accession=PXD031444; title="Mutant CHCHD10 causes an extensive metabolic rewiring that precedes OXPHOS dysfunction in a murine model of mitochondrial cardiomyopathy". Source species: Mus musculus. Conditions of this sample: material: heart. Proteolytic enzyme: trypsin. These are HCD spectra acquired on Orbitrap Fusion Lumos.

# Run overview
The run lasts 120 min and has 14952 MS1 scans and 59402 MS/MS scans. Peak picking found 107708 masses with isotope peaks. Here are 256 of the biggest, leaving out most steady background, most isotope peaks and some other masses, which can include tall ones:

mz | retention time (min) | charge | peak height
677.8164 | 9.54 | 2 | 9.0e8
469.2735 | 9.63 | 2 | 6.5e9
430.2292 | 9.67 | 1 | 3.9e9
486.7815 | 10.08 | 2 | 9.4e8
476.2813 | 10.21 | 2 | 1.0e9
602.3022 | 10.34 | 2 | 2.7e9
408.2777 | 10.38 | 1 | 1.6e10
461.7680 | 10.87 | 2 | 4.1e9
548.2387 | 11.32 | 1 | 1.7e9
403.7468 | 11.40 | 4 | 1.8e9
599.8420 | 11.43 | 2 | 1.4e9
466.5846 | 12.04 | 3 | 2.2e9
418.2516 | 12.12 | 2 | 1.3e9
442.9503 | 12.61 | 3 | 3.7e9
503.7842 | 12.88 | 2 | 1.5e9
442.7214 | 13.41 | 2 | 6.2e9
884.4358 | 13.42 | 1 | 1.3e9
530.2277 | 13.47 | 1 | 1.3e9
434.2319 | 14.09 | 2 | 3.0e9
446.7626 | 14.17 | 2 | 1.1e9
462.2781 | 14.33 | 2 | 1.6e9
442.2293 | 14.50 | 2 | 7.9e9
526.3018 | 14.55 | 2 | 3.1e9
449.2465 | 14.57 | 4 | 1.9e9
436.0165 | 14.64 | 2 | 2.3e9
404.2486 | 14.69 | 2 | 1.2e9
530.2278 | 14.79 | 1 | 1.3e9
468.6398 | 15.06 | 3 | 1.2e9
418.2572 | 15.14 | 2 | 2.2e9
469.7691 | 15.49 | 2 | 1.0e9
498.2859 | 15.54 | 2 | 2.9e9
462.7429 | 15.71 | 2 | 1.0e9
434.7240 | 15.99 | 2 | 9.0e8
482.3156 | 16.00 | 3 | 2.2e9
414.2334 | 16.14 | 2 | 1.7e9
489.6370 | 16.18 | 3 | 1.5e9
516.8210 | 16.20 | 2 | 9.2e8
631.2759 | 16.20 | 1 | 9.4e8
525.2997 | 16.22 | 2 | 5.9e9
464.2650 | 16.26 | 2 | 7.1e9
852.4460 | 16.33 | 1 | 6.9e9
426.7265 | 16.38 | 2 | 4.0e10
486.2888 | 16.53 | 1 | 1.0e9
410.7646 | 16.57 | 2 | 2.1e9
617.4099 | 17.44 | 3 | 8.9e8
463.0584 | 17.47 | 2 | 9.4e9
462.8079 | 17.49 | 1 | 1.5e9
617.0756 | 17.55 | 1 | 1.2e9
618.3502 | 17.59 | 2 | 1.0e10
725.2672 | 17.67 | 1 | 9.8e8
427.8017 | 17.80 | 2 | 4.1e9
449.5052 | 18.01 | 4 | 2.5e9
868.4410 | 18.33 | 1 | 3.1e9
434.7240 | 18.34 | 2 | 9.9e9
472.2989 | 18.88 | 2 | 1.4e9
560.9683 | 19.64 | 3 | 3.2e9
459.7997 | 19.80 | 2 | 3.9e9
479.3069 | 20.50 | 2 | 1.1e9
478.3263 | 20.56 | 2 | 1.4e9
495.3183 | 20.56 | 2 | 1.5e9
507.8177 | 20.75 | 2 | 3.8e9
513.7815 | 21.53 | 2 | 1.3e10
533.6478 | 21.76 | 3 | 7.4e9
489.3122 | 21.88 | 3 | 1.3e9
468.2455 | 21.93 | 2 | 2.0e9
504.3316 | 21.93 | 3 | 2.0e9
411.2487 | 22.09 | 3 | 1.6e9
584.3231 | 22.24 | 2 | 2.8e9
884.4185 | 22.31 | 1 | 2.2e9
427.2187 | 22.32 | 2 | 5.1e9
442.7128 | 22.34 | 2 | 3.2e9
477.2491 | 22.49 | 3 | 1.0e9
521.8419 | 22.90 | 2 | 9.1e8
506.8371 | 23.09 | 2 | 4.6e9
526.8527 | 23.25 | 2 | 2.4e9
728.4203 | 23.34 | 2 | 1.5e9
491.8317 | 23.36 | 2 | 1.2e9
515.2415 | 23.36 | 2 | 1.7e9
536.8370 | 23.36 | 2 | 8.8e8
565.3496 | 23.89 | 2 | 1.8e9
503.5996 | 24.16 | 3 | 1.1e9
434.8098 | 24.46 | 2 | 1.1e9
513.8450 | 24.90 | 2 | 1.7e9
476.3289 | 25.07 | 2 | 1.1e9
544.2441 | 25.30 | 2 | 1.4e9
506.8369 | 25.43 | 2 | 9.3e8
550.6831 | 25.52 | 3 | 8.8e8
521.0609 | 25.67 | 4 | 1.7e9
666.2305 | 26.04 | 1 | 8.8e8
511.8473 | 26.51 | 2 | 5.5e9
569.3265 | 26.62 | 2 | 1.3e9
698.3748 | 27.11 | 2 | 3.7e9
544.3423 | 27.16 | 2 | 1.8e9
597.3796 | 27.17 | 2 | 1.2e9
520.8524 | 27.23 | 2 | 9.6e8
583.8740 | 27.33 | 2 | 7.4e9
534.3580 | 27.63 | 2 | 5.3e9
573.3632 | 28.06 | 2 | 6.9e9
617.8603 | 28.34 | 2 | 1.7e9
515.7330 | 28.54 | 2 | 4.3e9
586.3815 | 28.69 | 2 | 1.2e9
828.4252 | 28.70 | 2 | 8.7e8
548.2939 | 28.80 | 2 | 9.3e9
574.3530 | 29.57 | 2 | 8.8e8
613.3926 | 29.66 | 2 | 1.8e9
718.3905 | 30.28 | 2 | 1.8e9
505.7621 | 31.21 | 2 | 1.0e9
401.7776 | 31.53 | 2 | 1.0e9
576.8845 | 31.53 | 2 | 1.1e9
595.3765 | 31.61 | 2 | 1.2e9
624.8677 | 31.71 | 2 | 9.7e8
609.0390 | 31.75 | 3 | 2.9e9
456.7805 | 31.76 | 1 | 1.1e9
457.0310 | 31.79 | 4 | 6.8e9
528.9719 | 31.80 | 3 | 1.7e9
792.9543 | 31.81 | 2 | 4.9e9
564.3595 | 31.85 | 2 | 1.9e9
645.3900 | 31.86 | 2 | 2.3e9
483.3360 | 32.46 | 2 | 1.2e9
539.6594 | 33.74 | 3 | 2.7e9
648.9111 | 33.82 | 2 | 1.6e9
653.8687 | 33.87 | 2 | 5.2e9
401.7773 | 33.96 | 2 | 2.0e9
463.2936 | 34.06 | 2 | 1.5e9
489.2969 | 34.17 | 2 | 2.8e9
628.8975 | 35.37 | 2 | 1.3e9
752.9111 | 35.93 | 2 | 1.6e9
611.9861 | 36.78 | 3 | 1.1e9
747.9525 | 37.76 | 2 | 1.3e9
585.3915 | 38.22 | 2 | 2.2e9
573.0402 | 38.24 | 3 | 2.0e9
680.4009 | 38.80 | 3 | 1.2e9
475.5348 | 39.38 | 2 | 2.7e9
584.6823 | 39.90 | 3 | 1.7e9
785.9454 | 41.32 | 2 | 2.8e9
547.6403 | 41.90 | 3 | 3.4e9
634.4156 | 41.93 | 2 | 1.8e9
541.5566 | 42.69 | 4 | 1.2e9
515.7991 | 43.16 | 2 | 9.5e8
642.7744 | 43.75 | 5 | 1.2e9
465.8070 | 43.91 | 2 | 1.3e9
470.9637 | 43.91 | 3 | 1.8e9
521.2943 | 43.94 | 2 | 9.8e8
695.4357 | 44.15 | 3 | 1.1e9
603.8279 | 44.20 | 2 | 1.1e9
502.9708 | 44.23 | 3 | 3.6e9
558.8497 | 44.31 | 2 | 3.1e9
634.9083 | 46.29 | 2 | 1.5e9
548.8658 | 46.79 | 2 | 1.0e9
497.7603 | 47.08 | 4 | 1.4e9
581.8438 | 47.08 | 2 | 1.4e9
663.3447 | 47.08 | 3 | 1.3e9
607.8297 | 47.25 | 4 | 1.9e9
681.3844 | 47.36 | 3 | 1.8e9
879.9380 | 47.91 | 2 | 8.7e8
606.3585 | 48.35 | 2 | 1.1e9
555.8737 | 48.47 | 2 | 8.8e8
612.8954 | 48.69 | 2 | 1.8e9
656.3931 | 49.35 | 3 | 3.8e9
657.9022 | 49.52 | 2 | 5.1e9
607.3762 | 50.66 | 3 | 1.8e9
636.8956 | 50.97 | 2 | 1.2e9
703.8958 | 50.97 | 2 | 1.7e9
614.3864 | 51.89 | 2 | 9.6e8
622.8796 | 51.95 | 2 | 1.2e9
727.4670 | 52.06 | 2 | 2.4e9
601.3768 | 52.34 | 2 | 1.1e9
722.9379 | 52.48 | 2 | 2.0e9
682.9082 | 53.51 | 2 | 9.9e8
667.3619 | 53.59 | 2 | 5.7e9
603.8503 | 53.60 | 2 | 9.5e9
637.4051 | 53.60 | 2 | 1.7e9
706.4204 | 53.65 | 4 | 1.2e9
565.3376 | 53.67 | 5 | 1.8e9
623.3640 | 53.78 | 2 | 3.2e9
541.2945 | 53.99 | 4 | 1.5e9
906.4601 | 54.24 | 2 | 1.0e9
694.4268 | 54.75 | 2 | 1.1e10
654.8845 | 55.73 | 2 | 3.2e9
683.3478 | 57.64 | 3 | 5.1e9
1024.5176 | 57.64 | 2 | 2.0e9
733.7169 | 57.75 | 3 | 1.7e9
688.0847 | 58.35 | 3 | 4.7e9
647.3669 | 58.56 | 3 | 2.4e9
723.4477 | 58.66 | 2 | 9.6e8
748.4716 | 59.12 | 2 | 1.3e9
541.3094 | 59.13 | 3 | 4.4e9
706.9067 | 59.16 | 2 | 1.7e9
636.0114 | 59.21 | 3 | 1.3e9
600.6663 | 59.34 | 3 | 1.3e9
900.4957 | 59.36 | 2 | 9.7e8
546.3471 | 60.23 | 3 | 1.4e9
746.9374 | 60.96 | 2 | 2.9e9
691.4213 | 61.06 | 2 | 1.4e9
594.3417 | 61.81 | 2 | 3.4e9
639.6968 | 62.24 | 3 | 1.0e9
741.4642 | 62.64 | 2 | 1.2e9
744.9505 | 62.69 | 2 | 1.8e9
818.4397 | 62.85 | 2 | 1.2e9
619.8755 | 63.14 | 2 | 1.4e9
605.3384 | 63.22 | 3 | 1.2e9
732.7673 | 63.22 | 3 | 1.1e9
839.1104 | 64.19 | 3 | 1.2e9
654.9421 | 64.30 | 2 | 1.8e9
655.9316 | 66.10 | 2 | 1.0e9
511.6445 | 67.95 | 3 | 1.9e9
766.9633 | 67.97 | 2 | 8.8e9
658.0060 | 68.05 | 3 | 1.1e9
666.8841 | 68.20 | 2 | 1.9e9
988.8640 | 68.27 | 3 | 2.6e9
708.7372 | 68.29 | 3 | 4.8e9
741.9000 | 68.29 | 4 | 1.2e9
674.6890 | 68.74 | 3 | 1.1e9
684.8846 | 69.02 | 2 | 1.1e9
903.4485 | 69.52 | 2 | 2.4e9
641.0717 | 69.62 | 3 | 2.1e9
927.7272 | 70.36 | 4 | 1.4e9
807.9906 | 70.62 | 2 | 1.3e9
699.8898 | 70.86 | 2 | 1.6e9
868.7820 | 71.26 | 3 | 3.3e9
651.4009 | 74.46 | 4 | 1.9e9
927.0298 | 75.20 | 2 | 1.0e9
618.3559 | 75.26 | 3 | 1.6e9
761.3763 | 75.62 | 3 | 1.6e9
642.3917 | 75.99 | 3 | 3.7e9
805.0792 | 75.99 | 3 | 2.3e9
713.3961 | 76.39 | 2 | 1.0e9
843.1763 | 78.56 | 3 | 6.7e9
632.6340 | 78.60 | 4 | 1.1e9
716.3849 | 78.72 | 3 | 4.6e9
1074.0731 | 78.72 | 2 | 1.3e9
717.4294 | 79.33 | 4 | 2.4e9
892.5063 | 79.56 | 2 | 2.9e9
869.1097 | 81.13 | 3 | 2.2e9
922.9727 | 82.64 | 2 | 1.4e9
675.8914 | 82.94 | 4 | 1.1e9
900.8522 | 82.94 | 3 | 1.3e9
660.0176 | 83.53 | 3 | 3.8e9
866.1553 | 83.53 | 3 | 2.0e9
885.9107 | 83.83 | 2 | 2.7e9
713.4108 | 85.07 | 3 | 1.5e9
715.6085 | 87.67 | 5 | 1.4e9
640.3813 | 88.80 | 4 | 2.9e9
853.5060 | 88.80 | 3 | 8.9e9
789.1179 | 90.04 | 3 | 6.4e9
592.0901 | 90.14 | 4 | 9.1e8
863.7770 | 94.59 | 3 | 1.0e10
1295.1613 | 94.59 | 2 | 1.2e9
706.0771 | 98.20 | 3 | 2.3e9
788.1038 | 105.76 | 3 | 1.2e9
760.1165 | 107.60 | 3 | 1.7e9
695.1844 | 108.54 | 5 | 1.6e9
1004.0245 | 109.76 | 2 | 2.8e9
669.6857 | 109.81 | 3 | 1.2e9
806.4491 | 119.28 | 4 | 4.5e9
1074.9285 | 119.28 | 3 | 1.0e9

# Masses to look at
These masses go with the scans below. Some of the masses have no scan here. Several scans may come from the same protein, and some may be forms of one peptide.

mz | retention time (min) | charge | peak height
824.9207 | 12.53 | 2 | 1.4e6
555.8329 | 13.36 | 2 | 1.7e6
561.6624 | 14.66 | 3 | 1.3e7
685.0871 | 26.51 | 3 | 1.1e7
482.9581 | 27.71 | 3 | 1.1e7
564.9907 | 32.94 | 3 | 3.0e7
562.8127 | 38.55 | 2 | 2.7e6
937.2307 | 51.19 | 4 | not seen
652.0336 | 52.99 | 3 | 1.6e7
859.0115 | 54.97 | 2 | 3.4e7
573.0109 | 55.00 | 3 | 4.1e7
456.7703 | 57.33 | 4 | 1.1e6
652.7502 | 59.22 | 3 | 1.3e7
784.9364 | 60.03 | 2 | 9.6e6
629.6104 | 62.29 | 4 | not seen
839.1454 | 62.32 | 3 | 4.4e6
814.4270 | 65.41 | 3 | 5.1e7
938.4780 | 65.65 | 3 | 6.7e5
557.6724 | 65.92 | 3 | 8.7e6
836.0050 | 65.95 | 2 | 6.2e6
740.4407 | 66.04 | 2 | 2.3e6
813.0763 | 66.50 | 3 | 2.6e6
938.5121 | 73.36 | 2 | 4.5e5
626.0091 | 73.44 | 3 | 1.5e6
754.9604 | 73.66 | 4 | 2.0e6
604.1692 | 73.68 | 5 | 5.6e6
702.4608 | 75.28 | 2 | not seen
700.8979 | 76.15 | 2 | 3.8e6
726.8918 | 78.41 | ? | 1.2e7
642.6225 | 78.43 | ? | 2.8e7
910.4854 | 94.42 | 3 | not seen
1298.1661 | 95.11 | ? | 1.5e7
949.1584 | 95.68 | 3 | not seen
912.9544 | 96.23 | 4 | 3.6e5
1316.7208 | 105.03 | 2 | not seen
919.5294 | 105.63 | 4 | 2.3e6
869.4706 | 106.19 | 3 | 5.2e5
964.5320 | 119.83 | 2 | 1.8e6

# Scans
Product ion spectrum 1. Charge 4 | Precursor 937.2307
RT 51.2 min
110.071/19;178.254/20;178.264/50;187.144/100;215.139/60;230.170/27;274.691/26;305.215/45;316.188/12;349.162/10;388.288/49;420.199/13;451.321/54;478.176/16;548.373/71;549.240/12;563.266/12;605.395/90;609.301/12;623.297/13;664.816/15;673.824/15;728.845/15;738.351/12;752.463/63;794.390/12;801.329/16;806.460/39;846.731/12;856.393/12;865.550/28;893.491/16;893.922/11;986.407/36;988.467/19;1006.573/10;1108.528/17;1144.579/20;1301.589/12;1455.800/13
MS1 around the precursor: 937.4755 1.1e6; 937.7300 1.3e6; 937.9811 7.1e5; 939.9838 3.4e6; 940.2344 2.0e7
Explained peaks:
y1: 451.321
y2: 548.373
y2++: 274.691
y3: 605.395
y4: 752.463
y5: 865.550
y10: 1455.800
b2: 215.139
b3: 316.188
b13: 1301.589
a2: 187.144
internal PGGH: 349.162
internal PGGHA: 420.199
internal PC(+57.02)YG: 478.176
internal PGGHAE: 549.240
imm(H): 110.071
whole tag: 305.215
Possible peptides:
1. TLTPGGHAEHDGQPYC(+57.02)HK(+304.21)PC(+57.02)YGILFGPK(+304.21) [good]

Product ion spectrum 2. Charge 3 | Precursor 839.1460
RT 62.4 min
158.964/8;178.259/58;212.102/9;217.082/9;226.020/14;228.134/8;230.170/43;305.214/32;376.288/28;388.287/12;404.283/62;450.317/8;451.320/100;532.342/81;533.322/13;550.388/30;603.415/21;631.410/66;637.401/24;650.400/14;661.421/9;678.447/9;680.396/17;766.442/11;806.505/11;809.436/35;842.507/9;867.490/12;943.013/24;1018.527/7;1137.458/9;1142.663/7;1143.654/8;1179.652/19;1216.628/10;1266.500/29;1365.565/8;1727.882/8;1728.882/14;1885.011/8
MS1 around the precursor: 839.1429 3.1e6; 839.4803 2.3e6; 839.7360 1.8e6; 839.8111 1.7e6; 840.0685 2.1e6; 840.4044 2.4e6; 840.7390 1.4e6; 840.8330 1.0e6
Explained peaks:
y1: 451.320
y2: 637.401
y3: 766.442
y4: 867.490
y5++: 650.400
y10: 1885.011
y10++: 943.013
b1: 404.283
b2: 532.342
b3: 631.410
b5: 842.507
b8: 1216.628
a1: 376.288
a3: 603.415
internal PN: 212.102
internal QV: 228.134
internal PNMQDK(+304.21): 1018.527
whole tag: 305.214
Possible peptides:
1. (+304.21)-VQVPNMQDK(+304.21)TEWK(+304.21) [firm]

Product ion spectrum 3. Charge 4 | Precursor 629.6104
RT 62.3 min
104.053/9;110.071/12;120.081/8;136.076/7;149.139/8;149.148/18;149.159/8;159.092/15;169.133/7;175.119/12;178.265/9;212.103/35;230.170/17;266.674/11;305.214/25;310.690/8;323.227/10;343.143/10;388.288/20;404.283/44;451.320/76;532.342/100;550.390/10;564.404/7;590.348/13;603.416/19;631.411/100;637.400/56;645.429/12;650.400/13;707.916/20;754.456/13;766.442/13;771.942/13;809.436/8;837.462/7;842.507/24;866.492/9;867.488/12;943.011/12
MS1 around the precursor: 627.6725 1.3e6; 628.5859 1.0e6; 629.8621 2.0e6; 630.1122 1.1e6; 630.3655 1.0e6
The same neutral mass as scan 2, in a different charge state and at about the same time. Recurring here: scan 2's b3, b5, y1, y2, y3, y4, y5++ and y10++.
Explained peaks:
y1: 451.320
y2: 637.400
y3: 766.442
y4: 867.488
y5++: 650.400
y6++: 707.916
y7++: 771.942
y8++: 837.462
y10++: 943.011
b1: 404.283
b2: 532.342
b3: 631.411
b5: 842.507
y2-NH3++: 310.690
b10-H2O++: 866.492
a3: 603.416
internal PN: 212.103
internal PNM: 343.143
imm(M): 104.053
imm(W): 159.092
whole tag: 305.214
Possible peptides:
1. (+304.21)-VQVPNMQDK(+304.21)TEWK(+304.21) [firm]

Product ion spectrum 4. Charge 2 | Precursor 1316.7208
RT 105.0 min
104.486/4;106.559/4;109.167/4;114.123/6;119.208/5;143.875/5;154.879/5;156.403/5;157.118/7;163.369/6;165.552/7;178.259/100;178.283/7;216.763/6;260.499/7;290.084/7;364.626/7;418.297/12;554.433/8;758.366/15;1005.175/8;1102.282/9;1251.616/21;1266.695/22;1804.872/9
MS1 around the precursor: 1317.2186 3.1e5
Explained peaks: no ion series assigned
Possible peptides: unassigned

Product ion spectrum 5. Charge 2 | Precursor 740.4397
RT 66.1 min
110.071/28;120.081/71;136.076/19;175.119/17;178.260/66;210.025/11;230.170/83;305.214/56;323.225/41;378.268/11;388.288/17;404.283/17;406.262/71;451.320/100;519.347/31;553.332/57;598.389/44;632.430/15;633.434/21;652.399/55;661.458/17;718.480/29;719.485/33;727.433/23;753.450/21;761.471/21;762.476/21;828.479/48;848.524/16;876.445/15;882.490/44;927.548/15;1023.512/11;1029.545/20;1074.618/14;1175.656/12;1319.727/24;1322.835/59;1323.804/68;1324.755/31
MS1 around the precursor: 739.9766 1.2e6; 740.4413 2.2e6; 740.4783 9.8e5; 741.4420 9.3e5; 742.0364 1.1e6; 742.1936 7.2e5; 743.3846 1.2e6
Explained peaks:
y1: 451.320
y2: 598.389
y3: 727.433
y4: 828.479
y5: 927.548
y6: 1074.618
b1: 406.262
b2: 553.332
b3: 652.399
b4: 753.450
b5: 882.490
a1: 378.268
imm(F): 120.081
whole tag: 305.214
Possible peptides:
1. (+304.21)-TFVTEFK(+304.21) [firm]

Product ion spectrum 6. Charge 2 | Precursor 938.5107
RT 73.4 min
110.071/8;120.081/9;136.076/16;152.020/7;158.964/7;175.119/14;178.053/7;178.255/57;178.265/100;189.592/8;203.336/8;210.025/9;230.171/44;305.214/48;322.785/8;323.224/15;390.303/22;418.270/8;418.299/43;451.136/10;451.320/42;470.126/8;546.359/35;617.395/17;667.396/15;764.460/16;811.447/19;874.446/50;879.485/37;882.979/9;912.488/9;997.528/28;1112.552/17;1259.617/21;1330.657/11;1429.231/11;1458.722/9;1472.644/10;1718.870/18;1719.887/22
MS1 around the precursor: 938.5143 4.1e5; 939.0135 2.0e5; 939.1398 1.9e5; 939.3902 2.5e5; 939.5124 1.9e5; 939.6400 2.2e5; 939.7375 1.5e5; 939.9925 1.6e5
Explained peaks:
y1: 451.320
y3: 667.396
y5: 811.447
y6: 997.528
y7: 1112.552
y8: 1259.617
y9: 1330.657
y10: 1458.722
b1: 418.299
b2: 546.359
b3: 617.395
b4: 764.460
b5: 879.485
a1: 390.303
imm(F): 120.081
whole tag: 305.214
Possible peptides:
1. (+304.21)-LQAFDWGSSEK(+304.21) [firm]

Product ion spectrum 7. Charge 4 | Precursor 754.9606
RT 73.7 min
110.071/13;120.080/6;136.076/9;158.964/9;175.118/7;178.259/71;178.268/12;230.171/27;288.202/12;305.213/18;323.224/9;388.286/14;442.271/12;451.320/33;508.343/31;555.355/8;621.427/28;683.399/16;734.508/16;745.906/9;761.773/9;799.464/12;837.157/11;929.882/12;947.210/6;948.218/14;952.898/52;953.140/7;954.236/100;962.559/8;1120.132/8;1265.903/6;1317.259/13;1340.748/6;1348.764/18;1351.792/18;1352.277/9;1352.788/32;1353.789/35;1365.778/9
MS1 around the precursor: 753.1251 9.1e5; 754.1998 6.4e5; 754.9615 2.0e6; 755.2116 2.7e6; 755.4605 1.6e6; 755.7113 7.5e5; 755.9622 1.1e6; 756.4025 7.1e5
Explained peaks:
y1: 451.320
y2: 508.343
y3: 621.427
y4: 734.508
b1: 442.271
b2: 555.355
b9: 1365.778
b9++: 683.399
b14+++: 761.773
b15+++: 799.464
b16+++: 837.157
b9-NH3: 1348.764
imm(H): 110.071
whole tag: 305.213
Possible peptides:
1. (+304.21)-HLQLAIRNDEELNK(+304.21)LLGK(+304.21) [good]

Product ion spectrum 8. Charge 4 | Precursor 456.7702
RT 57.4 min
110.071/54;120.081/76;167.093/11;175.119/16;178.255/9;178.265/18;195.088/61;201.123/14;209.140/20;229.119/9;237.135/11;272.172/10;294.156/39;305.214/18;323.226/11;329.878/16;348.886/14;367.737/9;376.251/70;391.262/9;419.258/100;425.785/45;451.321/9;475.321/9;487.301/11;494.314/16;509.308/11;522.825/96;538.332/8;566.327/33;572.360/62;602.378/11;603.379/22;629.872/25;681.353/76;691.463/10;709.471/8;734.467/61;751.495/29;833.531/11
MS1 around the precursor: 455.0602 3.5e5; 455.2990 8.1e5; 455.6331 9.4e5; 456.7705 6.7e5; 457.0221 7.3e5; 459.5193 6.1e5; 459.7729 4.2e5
Explained peaks:
y1: 175.119
y2: 272.172
y6: 751.495
y6++: 376.251
y7++: 425.785
y8++: 494.314
y8+++: 329.878
y9++: 522.825
y9+++: 348.886
y10++: 572.360
y11++: 629.872
b1: 419.258
b2: 566.327
b3: 681.353
y6-NH3: 734.467
y6-NH3++: 367.737
y7-NH3: 833.531
a1: 391.262
a2: 538.332
internal GH-CO: 167.093
internal GH: 195.088
internal HV-CO: 209.140
internal HV: 237.135
internal VGH: 294.156
imm(H): 110.071
imm(F): 120.081
whole tag: 305.214
Possible peptides:
1. (+304.21)-NFDVGHVPIRLPR [firm]

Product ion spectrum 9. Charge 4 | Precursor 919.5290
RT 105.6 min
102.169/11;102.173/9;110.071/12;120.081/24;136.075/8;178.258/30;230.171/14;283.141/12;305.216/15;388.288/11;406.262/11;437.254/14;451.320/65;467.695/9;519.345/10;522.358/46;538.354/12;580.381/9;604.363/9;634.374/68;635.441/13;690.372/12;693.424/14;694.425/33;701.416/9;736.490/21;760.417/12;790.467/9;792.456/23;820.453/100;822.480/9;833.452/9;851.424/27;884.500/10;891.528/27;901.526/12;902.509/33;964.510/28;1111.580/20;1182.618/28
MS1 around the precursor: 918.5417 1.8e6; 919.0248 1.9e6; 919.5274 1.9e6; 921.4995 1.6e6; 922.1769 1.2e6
Explained peaks:
y1: 451.320
y2: 522.358
y3: 635.441
y4: 736.490
b3: 604.363
b5: 851.424
b6: 964.510
b7: 1111.580
b8: 1182.618
internal PAN: 283.141
imm(F): 120.081
whole tag: 305.216
Possible peptides:
1. (+304.21)-LGESC(+57.02)IFAPANVTSEK(+304.21)EIQAALTLAK(+304.21) with an M+1 precursor [good]

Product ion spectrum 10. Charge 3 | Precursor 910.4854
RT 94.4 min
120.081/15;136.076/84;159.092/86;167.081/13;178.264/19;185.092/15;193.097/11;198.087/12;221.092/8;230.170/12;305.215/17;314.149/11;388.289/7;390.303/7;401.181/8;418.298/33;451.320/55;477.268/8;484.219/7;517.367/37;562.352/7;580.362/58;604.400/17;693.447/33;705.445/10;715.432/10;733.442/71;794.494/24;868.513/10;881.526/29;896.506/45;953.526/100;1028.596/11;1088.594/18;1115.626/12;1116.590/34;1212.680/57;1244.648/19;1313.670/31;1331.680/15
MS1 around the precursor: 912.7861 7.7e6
Explained peaks:
y1: 451.320
y2: 580.362
y3: 693.447
y4: 794.494
y5: 881.526
y6: 1028.596
y7: 1115.626
y8: 1212.680
b1: 418.298
b2: 517.367
b3: 604.400
b4: 733.442
b5: 896.506
b6: 953.526
b7: 1116.590
b8: 1244.648
b9: 1331.680
y2-H2O: 562.352
b4-H2O: 715.432
b9-H2O: 1313.670
a1: 390.303
a4: 705.445
a5: 868.513
a7: 1088.594
internal PS-H2O: 167.081
internal PS: 185.092
internal YG-CO: 193.097
internal YG: 221.092
imm(F): 120.081
imm(Y): 136.076
imm(W): 159.092
whole tag: 305.215
Possible peptides:
1. (+304.21)-LVSEYGYQSWPSFSTLEK(+304.21) [firm]

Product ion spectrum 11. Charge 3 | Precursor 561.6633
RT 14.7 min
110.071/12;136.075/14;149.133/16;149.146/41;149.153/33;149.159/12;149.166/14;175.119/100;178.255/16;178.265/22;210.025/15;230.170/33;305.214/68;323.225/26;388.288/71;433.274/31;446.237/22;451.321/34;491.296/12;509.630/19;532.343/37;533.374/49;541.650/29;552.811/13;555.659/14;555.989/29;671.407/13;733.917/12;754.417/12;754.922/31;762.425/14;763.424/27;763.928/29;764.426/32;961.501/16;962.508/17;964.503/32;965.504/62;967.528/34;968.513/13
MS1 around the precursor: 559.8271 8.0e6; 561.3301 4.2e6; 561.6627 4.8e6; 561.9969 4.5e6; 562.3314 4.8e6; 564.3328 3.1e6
Explained peaks:
y1: 175.119
b3++: 491.296
b7++: 754.922
p-H2O+++: 555.659
p-NH3+++: 555.989
whole tag: 305.214
Possible peptides:
1. (+304.21)-EK(+304.21)DEELRR [fair]

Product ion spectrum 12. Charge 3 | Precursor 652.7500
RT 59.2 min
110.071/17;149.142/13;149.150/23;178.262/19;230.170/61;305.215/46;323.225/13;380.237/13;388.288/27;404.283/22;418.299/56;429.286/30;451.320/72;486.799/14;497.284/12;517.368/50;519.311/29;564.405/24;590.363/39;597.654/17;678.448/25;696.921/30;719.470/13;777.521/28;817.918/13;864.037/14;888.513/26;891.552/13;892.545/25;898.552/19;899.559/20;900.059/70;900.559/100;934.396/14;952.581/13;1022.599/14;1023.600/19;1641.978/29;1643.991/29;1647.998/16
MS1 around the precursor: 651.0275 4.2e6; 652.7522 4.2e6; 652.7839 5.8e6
Explained peaks:
y1: 451.320
y2: 564.405
y3: 678.448
y4: 777.521
y5: 892.545
y7++: 719.470
b1: 404.283
b2: 519.311
b5++: 590.363
b7++: 696.921
whole tag: 305.215
Possible peptides:
1. (+304.21)-VDK(+304.21)LDVNIK(+304.21) [firm]

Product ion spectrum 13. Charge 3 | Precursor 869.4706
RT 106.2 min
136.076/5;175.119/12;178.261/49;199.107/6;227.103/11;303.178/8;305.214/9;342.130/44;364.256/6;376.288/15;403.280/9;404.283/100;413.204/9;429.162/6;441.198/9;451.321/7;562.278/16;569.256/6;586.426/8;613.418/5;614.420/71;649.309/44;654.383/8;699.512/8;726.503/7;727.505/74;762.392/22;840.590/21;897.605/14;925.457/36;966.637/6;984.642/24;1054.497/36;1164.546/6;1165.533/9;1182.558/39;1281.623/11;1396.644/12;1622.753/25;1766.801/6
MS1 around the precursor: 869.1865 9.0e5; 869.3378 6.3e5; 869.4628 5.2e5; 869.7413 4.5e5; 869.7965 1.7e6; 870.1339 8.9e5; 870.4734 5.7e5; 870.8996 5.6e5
Explained peaks:
y1: 175.119
y2: 303.178
y4: 562.278
y5: 649.309
y6: 762.392
y7: 925.457
y8: 1054.497
y9: 1182.558
y10: 1281.623
y11: 1396.644
y13: 1622.753
y15: 1766.801
b1: 404.283
b3: 614.420
b4: 727.505
b5: 840.590
b6: 897.605
b7: 984.642
y9-H2O: 1164.546
y9-NH3: 1165.533
b7-H2O: 966.637
a1: 376.288
a3: 586.426
a4: 699.512
internal PE-CO: 199.107
internal PE: 227.103
internal PED: 342.130
internal SPED: 429.162
internal PEDV: 441.198
internal PEDVQ: 569.256
imm(Y): 136.076
whole tag: 305.214
Possible peptides:
1. (+304.21)-VPLILGSPEDVQEYLSC(+57.02)VQR [firm]

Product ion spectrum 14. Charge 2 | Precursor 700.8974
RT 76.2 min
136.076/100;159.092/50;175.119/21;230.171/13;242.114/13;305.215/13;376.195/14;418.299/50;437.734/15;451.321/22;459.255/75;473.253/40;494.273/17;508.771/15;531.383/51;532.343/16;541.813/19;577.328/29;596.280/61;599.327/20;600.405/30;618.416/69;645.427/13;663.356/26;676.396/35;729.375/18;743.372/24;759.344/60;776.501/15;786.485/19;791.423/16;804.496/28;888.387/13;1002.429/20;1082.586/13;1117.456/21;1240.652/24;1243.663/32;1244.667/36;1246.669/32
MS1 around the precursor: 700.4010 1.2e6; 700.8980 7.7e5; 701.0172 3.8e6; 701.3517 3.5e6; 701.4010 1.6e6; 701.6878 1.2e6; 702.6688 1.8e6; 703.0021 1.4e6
Explained peaks:
y1: 175.119
y4: 494.273
whole tag: 305.215
Possible peptides:
1. (+304.21)-AGFVVEAFTR [tentative]
2. (+304.21)-LLYAYNPSR [speculative]
Different peptides fit this precursor.

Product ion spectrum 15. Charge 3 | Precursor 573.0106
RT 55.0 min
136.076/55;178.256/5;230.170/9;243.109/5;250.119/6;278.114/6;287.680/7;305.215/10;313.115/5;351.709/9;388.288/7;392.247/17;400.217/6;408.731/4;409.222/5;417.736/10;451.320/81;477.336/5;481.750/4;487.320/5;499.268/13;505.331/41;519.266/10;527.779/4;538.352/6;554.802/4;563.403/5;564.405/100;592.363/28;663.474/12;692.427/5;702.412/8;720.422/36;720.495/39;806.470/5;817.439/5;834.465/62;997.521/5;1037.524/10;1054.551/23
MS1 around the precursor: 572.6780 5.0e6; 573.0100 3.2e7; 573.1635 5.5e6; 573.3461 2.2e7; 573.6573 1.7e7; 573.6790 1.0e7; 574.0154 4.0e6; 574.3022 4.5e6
Explained peaks:
y1: 451.320
y2: 564.405
y3: 663.474
y4: 720.495
b1: 392.247
b2: 505.331
b3: 592.363
b4: 720.422
b5: 834.465
b6: 997.521
b7: 1054.551
b2-H2O: 487.320
b4-H2O: 702.412
b5-NH3: 817.439
b7-NH3: 1037.524
a2: 477.336
a4: 692.427
a5: 806.470
internal QN: 243.109
internal NY-CO: 250.119
internal NY: 278.114
imm(Y): 136.076
whole tag: 305.215
Possible peptides:
1. (+304.21)-SLSQNYGVLK(+304.21) [firm]

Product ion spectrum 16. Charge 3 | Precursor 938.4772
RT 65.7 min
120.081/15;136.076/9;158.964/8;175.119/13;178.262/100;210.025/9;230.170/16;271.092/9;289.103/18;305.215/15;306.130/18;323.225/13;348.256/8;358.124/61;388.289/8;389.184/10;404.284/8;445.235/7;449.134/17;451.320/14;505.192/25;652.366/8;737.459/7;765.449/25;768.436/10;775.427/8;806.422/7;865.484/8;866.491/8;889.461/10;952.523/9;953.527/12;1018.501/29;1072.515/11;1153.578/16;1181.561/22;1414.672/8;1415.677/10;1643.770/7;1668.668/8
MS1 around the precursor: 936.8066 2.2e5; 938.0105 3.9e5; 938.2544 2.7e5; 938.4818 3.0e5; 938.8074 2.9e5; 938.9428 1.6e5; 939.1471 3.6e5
Explained peaks: no ion series assigned
Possible peptides: none found

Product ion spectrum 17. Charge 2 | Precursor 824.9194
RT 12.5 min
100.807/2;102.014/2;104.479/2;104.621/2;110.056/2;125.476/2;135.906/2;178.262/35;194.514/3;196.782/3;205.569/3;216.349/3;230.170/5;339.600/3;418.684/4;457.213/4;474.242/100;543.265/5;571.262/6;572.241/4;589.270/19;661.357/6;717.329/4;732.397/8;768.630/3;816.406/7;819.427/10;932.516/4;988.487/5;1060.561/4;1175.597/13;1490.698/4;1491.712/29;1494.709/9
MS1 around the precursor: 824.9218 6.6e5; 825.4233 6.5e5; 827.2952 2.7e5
Explained peaks:
y5: 474.242
y6: 589.270
y7: 717.329
y10: 988.487
b4: 661.357
b5: 732.397
b6: 819.427
b7: 932.516
b8: 1060.561
b9: 1175.597
y5-NH3: 457.213
y6-NH3: 572.241
p-NH3++: 816.406
Possible peptides:
1. (+304.21)-GGNQASLQN(+0.98)GNAGR [good]

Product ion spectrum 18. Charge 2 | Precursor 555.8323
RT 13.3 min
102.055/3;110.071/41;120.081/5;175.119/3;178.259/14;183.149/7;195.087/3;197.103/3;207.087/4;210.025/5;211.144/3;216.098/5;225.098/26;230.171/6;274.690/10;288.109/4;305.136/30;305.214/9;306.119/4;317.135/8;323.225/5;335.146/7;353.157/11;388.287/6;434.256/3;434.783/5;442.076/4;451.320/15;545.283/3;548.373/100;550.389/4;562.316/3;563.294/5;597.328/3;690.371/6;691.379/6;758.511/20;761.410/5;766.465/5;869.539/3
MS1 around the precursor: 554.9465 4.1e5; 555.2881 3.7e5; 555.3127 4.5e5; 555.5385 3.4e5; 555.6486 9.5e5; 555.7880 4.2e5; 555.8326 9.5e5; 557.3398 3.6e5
Explained peaks:
y1: 451.320
y2: 548.373
y4: 758.511
b2: 225.098
b3: 353.157
b5: 563.294
y5-NH3: 869.539
b2-H2O: 207.087
b3-H2O: 335.146
b5-H2O: 545.283
a2: 197.103
internal PI-CO: 183.149
internal PI: 211.144
internal SQ: 216.098
imm(H): 110.071
whole tag: 305.214
Possible peptides:
1. HSQPIPK(+304.21) [good]

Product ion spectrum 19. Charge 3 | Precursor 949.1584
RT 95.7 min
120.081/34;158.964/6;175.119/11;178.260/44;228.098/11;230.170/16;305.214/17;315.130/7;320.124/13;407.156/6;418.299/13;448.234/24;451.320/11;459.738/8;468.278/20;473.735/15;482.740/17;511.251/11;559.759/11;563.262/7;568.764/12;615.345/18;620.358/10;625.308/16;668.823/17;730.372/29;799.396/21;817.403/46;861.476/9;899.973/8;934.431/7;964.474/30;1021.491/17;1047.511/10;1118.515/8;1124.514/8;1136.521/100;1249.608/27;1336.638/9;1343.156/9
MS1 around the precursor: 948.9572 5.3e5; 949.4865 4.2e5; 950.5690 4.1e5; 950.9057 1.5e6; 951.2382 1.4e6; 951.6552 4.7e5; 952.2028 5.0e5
Explained peaks:
y1: 175.119
y4: 448.234
y5: 563.262
y8: 934.431
y9: 1047.511
y12++: 861.476
b1: 418.299
b3: 620.358
b7: 1124.514
b10++: 899.973
whole tag: 305.214
Possible peptides:
1. (+304.21)-LSDMEEDK(+304.21)LELLEEDMAAR [good]

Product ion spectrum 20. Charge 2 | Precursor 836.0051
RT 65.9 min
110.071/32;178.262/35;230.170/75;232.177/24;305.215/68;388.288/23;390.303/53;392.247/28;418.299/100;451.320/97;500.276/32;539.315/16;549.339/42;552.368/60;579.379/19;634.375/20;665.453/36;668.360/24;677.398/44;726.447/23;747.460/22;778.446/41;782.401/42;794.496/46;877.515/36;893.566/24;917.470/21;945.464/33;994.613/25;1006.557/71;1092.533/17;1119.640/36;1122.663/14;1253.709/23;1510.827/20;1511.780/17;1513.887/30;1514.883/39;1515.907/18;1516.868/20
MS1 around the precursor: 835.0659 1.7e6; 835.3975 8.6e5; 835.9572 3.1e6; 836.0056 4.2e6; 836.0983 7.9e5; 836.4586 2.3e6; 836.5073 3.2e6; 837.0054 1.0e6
Explained peaks:
y1: 451.320
y2: 552.368
y3: 665.453
y4: 794.496
y5: 893.566
y6: 994.613
y7: 1122.663
y8: 1253.709
b1: 418.299
b2: 549.339
b3: 677.398
b4: 778.446
b5: 877.515
b6: 1006.557
b7: 1119.640
a1: 390.303
whole tag: 305.215
Possible peptides:
1. (+304.21)-IMQTVEITK(+304.21) [firm]

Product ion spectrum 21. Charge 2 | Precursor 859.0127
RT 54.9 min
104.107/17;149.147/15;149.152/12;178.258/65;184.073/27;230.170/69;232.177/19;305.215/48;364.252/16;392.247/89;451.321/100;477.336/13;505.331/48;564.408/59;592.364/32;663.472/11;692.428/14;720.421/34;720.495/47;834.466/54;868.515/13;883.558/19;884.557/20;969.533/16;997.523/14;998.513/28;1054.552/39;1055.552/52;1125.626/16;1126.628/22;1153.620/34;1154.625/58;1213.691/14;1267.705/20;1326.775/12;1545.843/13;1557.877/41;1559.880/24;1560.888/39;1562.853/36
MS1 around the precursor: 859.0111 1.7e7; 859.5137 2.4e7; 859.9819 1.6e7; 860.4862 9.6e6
The same neutral mass as scan 15, in a different charge state and at about the same time. Recurring here: scan 15's b4, b5, b6, b7, y1, y2, y3 and y4.
Explained peaks:
y1: 451.321
y2: 564.408
y3: 663.472
y4: 720.495
y5: 883.558
b1: 392.247
b2: 505.331
b3: 592.364
b4: 720.421
b5: 834.466
b6: 997.523
b7: 1054.552
b8: 1153.620
a1: 364.252
a2: 477.336
a4: 692.428
a6: 969.533
a8: 1125.626
whole tag: 305.215
y5 13C: 884.557
b7 13C: 1055.552
Possible peptides:
1. (+304.21)-SLSQNYGVLK(+304.21) [firm]

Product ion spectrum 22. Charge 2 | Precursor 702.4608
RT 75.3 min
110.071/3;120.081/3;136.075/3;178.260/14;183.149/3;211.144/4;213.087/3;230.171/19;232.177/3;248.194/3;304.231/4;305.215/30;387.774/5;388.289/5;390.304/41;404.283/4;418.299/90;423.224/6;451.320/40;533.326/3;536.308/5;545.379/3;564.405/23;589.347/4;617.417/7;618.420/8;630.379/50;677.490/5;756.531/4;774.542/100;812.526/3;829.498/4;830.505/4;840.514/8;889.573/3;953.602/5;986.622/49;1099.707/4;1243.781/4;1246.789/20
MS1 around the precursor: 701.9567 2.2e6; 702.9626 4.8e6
Explained peaks:
y1: 451.320
y2: 564.405
y3: 677.490
y4: 774.542
y4++: 387.774
y5: 889.573
y6: 986.622
b1: 418.299
b3: 630.379
b5: 840.514
b6: 953.602
y4-H2O: 756.531
a1: 390.304
a5: 812.526
internal PL-CO: 183.149
internal PL: 211.144
internal PD: 213.087
internal PDPL: 423.224
internal PDPLL: 536.308
whole tag: 305.215
Possible peptides:
1. (+304.21)-LPDPLLK(+304.21) [firm]

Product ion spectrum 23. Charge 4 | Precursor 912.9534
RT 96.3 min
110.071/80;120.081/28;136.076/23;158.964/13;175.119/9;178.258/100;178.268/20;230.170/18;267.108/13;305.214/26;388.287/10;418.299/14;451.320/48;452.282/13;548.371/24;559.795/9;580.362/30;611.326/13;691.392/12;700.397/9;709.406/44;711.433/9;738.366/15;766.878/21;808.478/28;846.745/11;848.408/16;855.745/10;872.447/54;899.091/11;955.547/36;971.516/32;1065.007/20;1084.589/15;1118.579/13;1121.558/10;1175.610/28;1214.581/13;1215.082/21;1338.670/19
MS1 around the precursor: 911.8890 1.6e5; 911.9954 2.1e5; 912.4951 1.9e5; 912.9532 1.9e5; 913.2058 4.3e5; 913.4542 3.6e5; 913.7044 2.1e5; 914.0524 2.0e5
Explained peaks:
y1: 451.320
y2: 580.362
y3: 709.406
y4: 808.478
y5: 955.547
y6: 1084.589
y7++: 611.326
b1: 452.282
b3: 700.397
b5: 872.447
b6: 971.516
b7: 1118.579
b8: 1175.610
b9: 1338.670
b10++: 738.366
b11++: 766.878
b12++: 848.408
b16++: 1065.007
b17++: 1121.558
b19++: 1214.581
b20+++: 855.745
y3-H2O: 691.392
internal EH: 267.108
imm(H): 110.071
imm(F): 120.081
imm(Y): 136.076
whole tag: 305.214
b19++ 13C: 1215.082
Possible peptides:
1. (+304.21)-FFTGDVFGYHGYTFANLGEHEFVEEK(+304.21) [firm]

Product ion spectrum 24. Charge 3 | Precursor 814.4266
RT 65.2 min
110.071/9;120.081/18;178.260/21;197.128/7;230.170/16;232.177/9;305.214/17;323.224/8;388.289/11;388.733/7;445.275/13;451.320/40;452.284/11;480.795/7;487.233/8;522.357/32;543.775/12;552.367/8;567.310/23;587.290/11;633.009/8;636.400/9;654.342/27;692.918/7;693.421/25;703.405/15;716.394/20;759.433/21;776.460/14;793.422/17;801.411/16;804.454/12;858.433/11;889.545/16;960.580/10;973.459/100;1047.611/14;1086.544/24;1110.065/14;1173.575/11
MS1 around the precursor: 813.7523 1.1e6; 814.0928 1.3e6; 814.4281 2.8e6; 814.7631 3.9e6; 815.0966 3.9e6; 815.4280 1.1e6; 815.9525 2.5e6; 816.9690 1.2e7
Explained peaks: no ion series assigned
Possible peptides: unidentified

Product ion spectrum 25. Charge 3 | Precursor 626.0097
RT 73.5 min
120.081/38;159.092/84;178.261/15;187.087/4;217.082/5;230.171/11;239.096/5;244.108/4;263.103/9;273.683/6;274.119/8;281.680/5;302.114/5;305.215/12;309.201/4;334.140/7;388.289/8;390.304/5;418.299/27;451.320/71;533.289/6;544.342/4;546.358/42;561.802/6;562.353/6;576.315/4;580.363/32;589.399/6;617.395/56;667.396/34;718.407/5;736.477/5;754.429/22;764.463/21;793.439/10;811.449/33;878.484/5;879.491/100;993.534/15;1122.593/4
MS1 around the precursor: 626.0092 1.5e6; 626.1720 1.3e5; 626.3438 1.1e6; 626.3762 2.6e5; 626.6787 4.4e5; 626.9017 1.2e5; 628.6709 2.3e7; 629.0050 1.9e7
Same neutral mass as scan 6, at another charge and at about the same time. Shared peaks include that scan's b1, b2, b3, b4, b5, y1, y3 and y5.
Explained peaks:
y1: 451.320
y2: 580.363
y3: 667.396
y4: 754.429
y5: 811.449
b1: 418.299
b2: 546.358
b3: 617.395
b4: 764.463
b5: 879.491
b7: 1122.593
y2-H2O: 562.353
y2-H2O++: 281.680
y5-H2O: 793.439
a1: 390.304
a3: 589.399
internal SE: 217.082
internal WG: 244.108
internal FD: 263.103
internal DW-CO: 274.119
internal DW: 302.114
internal AFD: 334.140
imm(F): 120.081
imm(W): 159.092
whole tag: 305.215
Possible peptides:
1. (+304.21)-LQAFDWGSSEK(+304.21) [firm]

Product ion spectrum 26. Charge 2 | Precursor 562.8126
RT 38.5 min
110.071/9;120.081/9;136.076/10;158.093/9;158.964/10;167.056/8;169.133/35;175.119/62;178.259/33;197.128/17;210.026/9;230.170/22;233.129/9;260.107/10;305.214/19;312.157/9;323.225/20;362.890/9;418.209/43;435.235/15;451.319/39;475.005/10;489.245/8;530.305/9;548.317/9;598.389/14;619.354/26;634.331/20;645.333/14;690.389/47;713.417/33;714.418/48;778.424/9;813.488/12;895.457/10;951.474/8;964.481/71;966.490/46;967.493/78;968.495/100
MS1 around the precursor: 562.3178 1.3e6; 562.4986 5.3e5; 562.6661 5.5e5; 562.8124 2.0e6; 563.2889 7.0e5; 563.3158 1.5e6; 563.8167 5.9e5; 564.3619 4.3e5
Explained peaks:
y1: 175.119
y3: 435.235
y6: 634.331
b2: 548.317
b3: 619.354
b4: 690.389
y1-NH3: 158.093
y3-NH3: 418.209
y4-NH3: 489.245
b2-H2O: 530.305
imm(Y): 136.076
whole tag: 305.214
Possible peptides:
1. (+304.21)-WGAAPYR [firm]

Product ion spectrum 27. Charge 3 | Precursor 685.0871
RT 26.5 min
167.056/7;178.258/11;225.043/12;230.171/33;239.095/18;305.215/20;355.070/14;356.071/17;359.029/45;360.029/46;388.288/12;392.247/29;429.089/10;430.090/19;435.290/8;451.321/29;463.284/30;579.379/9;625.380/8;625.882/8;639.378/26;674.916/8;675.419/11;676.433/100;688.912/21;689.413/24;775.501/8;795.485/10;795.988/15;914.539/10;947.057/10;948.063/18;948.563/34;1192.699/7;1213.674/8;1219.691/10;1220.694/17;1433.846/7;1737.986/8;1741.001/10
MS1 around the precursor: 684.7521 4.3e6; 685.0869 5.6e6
Explained peaks:
y1: 451.321
y2: 579.379
y3: 676.433
y4: 775.501
y10++: 795.485
b1: 392.247
b2: 463.284
b8++: 639.378
b9++: 688.912
a2: 435.290
whole tag: 305.215
b9++ 13C: 689.413
y10++ 13C: 795.988
Possible peptides:
1. (+304.21)-SAPGGGNK(+304.21)VPQK(+304.21) with an M+1 precursor [good]

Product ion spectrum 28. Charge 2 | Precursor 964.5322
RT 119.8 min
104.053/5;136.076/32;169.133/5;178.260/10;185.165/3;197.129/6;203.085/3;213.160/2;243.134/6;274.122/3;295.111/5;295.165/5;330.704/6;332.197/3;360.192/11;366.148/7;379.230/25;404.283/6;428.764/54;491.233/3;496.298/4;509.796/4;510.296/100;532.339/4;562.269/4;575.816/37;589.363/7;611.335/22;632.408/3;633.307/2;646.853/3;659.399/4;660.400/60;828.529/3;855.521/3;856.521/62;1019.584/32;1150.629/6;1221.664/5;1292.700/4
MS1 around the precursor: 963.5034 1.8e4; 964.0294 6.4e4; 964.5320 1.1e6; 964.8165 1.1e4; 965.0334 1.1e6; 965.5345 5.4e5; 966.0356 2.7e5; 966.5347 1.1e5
Explained peaks:
y2: 295.165
b1: 404.283
b3: 532.339
b4: 589.363
b5: 660.400
b7: 856.521
b8: 1019.584
b9: 1150.629
b10: 1221.664
b11: 1292.700
a5: 632.408
a7: 828.529
internal PV-CO: 169.133
internal VL-CO: 185.165
internal PV: 197.129
internal MA: 203.085
internal VL: 213.160
internal LE: 243.134
internal MAA: 274.122
internal YM: 295.111
internal PVY: 360.192
internal YMA: 366.148
internal PVYM: 491.233
internal PVYMA: 562.269
internal PVYMAA: 633.307
imm(M): 104.053
imm(Y): 136.076
Possible peptides:
1. (+304.21)-VGAGAPVYMAAVLEYL [firm]

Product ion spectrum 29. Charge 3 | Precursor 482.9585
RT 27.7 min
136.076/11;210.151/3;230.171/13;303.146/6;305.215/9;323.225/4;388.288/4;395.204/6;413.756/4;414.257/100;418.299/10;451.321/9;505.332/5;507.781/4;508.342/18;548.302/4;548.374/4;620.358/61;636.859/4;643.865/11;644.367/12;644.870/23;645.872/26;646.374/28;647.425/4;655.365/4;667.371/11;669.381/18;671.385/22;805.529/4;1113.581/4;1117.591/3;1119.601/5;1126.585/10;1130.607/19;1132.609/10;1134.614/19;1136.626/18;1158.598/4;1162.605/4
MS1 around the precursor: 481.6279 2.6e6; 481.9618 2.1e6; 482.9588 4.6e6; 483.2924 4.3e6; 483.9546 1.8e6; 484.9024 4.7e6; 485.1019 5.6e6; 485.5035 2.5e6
Explained peaks:
y1: 451.321
y2: 508.342
y4++: 414.257
b1: 418.299
b2: 505.332
b3: 620.358
imm(Y): 136.076
whole tag: 305.215
Possible peptides:
1. (+304.21)-LSDYRGK(+304.21) [firm]

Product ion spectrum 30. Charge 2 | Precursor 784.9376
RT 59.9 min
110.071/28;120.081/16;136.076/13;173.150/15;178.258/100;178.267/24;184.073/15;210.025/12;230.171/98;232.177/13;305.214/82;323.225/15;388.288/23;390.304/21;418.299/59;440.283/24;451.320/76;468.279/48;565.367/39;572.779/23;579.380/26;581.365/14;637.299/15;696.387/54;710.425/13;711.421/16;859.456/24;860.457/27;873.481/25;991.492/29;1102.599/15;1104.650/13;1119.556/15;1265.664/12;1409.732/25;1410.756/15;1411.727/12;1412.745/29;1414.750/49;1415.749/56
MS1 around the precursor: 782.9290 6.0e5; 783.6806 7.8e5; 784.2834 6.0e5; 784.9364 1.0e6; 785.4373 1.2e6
Explained peaks:
y1: 451.320
y2: 579.380
y3: 710.425
y4: 873.481
b1: 468.279
b2: 581.365
b3: 696.387
b4: 859.456
a1: 440.283
imm(Y): 136.076
whole tag: 305.214
Possible peptides:
1. (+304.21)-YLDYMQK(+304.21) [firm]

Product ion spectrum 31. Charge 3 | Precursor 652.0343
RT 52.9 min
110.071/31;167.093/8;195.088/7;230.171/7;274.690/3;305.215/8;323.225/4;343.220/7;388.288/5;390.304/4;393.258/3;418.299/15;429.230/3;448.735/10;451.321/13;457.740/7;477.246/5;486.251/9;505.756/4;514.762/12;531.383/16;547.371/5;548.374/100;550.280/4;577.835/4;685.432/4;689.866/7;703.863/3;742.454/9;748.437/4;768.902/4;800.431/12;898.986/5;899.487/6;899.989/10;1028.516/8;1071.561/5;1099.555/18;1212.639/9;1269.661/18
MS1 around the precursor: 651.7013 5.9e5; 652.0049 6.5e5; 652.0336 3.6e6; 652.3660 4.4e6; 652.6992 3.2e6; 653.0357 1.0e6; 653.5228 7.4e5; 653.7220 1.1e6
Explained peaks: no ion series assigned
Possible peptides: no confident match

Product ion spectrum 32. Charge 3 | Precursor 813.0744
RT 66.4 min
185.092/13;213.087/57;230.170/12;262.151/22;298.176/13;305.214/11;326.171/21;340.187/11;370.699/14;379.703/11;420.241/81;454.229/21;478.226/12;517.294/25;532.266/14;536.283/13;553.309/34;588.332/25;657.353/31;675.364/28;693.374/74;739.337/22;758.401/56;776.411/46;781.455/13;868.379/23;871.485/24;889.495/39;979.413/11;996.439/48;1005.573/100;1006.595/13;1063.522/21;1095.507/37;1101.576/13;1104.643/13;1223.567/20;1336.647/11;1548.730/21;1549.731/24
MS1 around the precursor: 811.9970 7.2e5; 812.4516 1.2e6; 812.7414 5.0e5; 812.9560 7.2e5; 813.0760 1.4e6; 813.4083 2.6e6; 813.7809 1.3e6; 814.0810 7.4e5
Explained peaks:
y2: 262.151
y4: 478.226
y6: 739.337
y7: 868.379
y8: 996.439
y9: 1095.507
y10: 1223.567
y11: 1336.647
y13: 1548.730
b1: 420.241
b2: 517.294
b3: 588.332
b4: 675.364
b5: 776.411
b6: 889.495
b8: 1101.576
y8-NH3: 979.413
b4-H2O: 657.353
b5-H2O: 758.401
b6-H2O: 871.485
internal PD-CO: 185.092
internal PD: 213.087
internal LPD: 326.171
internal PDIQ: 454.229
whole tag: 305.214
y13 13C: 1549.731
Possible peptides:
1. (+304.21)-DPASTLPDIQVQENFSESR [firm]

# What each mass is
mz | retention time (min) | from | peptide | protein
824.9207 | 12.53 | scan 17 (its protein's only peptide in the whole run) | (+304.21)-GGNQASLQN(+0.98)GNAGR | Sod3 (rests on one peptide)
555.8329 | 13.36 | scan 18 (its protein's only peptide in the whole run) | HSQPIPK(+304.21) | Pir (rests on one peptide)
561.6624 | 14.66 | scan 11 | (+304.21)-EK(+304.21)DEELRR (uncertain) | Septin4 (or a close relative), if the peptide is right
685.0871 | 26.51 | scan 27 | (+304.21)-SAPGGGNK(+304.21)VPQK(+304.21) with an M+1 precursor | Npm1
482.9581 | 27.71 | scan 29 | (+304.21)-LSDYRGK(+304.21) | Prdx2
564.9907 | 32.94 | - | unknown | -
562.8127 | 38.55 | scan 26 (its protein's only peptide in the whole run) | (+304.21)-WGAAPYR | Pglyrp2 (rests on one peptide)
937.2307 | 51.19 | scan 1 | TLTPGGHAEHDGQPYC(+57.02)HK(+304.21)PC(+57.02)YGILFGPK(+304.21) | Crip2
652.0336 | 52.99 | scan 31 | unknown | -
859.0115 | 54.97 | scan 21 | (+304.21)-SLSQNYGVLK(+304.21) | Prdx2
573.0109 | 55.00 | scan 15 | (+304.21)-SLSQNYGVLK(+304.21) | Prdx2
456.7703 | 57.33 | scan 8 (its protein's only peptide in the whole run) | (+304.21)-NFDVGHVPIRLPR | Metap2 (rests on one peptide)
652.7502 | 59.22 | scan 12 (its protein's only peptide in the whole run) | (+304.21)-VDK(+304.21)LDVNIK(+304.21) | Snap29 (rests on one peptide)
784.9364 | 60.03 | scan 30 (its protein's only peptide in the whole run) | (+304.21)-YLDYMQK(+304.21) | Lactb (rests on one peptide)
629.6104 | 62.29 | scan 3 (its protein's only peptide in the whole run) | (+304.21)-VQVPNMQDK(+304.21)TEWK(+304.21) | Sf3a1 (rests on one peptide)
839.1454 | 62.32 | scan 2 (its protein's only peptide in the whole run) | (+304.21)-VQVPNMQDK(+304.21)TEWK(+304.21) | Sf3a1 (rests on one peptide)
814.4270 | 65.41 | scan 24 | unknown | -
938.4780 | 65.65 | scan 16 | unknown | -
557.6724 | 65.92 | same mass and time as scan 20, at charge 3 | (+304.21)-IMQTVEITK(+304.21) | Septin4
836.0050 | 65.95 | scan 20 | (+304.21)-IMQTVEITK(+304.21) | Septin4
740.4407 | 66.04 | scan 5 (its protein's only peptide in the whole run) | (+304.21)-TFVTEFK(+304.21) | Heg1 (rests on one peptide)
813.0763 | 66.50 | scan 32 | (+304.21)-DPASTLPDIQVQENFSESR | Ambp
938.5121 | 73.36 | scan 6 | (+304.21)-LQAFDWGSSEK(+304.21) | Lipa
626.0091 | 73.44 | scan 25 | (+304.21)-LQAFDWGSSEK(+304.21) | Lipa
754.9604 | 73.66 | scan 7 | (+304.21)-HLQLAIRNDEELNK(+304.21)LLGK(+304.21) | Hist2h2aa1 (or a close relative)
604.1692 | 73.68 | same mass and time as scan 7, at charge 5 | (+304.21)-HLQLAIRNDEELNK(+304.21)LLGK(+304.21) | Hist2h2aa1 (or a close relative)
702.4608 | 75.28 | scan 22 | (+304.21)-LPDPLLK(+304.21) | Lipa
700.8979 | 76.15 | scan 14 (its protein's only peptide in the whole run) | (+304.21)-AGFVVEAFTR (uncertain) | Mettl9, if the peptide is right (rests on one peptide)
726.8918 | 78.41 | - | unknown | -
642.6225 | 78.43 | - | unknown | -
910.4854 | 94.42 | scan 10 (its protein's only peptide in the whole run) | (+304.21)-LVSEYGYQSWPSFSTLEK(+304.21) | Manba (rests on one peptide)
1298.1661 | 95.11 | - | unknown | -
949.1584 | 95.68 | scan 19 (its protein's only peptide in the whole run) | (+304.21)-LSDMEEDK(+304.21)LELLEEDMAAR | Nbeal1 (rests on one peptide)
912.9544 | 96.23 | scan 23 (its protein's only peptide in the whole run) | (+304.21)-FFTGDVFGYHGYTFANLGEHEFVEEK(+304.21) | Sae1 (rests on one peptide)
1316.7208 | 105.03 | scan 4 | unknown | -
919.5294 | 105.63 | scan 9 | (+304.21)-LGESC(+57.02)IFAPANVTSEK(+304.21)EIQAALTLAK(+304.21) with an M+1 precursor | Hsd17b10
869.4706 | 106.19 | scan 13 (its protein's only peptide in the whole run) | (+304.21)-VPLILGSPEDVQEYLSC(+57.02)VQR | Fbp2 (rests on one peptide)
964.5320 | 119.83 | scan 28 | (+304.21)-VGAGAPVYMAAVLEYL | Hist2h2aa1 (or a close relative)

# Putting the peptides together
- Scans 6, 22 and 25: 2 peptides of Lysosomal acid lipase/cholesteryl ester hydrolase (Lipa, Q9Z0M5). These scans cover residues 217-223 and 303-313 of its 397 residues.
- Scans 7 and 28: 2 peptides of Histone H2A type 2-A (Hist2h2aa1, Q6GSS7). These scans cover residues 44-59 and 83-100 of its 130 residues. Each could also come from a close relative.
- Scans 15, 21 and 29: 2 peptides of Peroxiredoxin-2 (Prdx2, Q61171). These scans cover residues 30-36 and 110-119 of its 198 residues.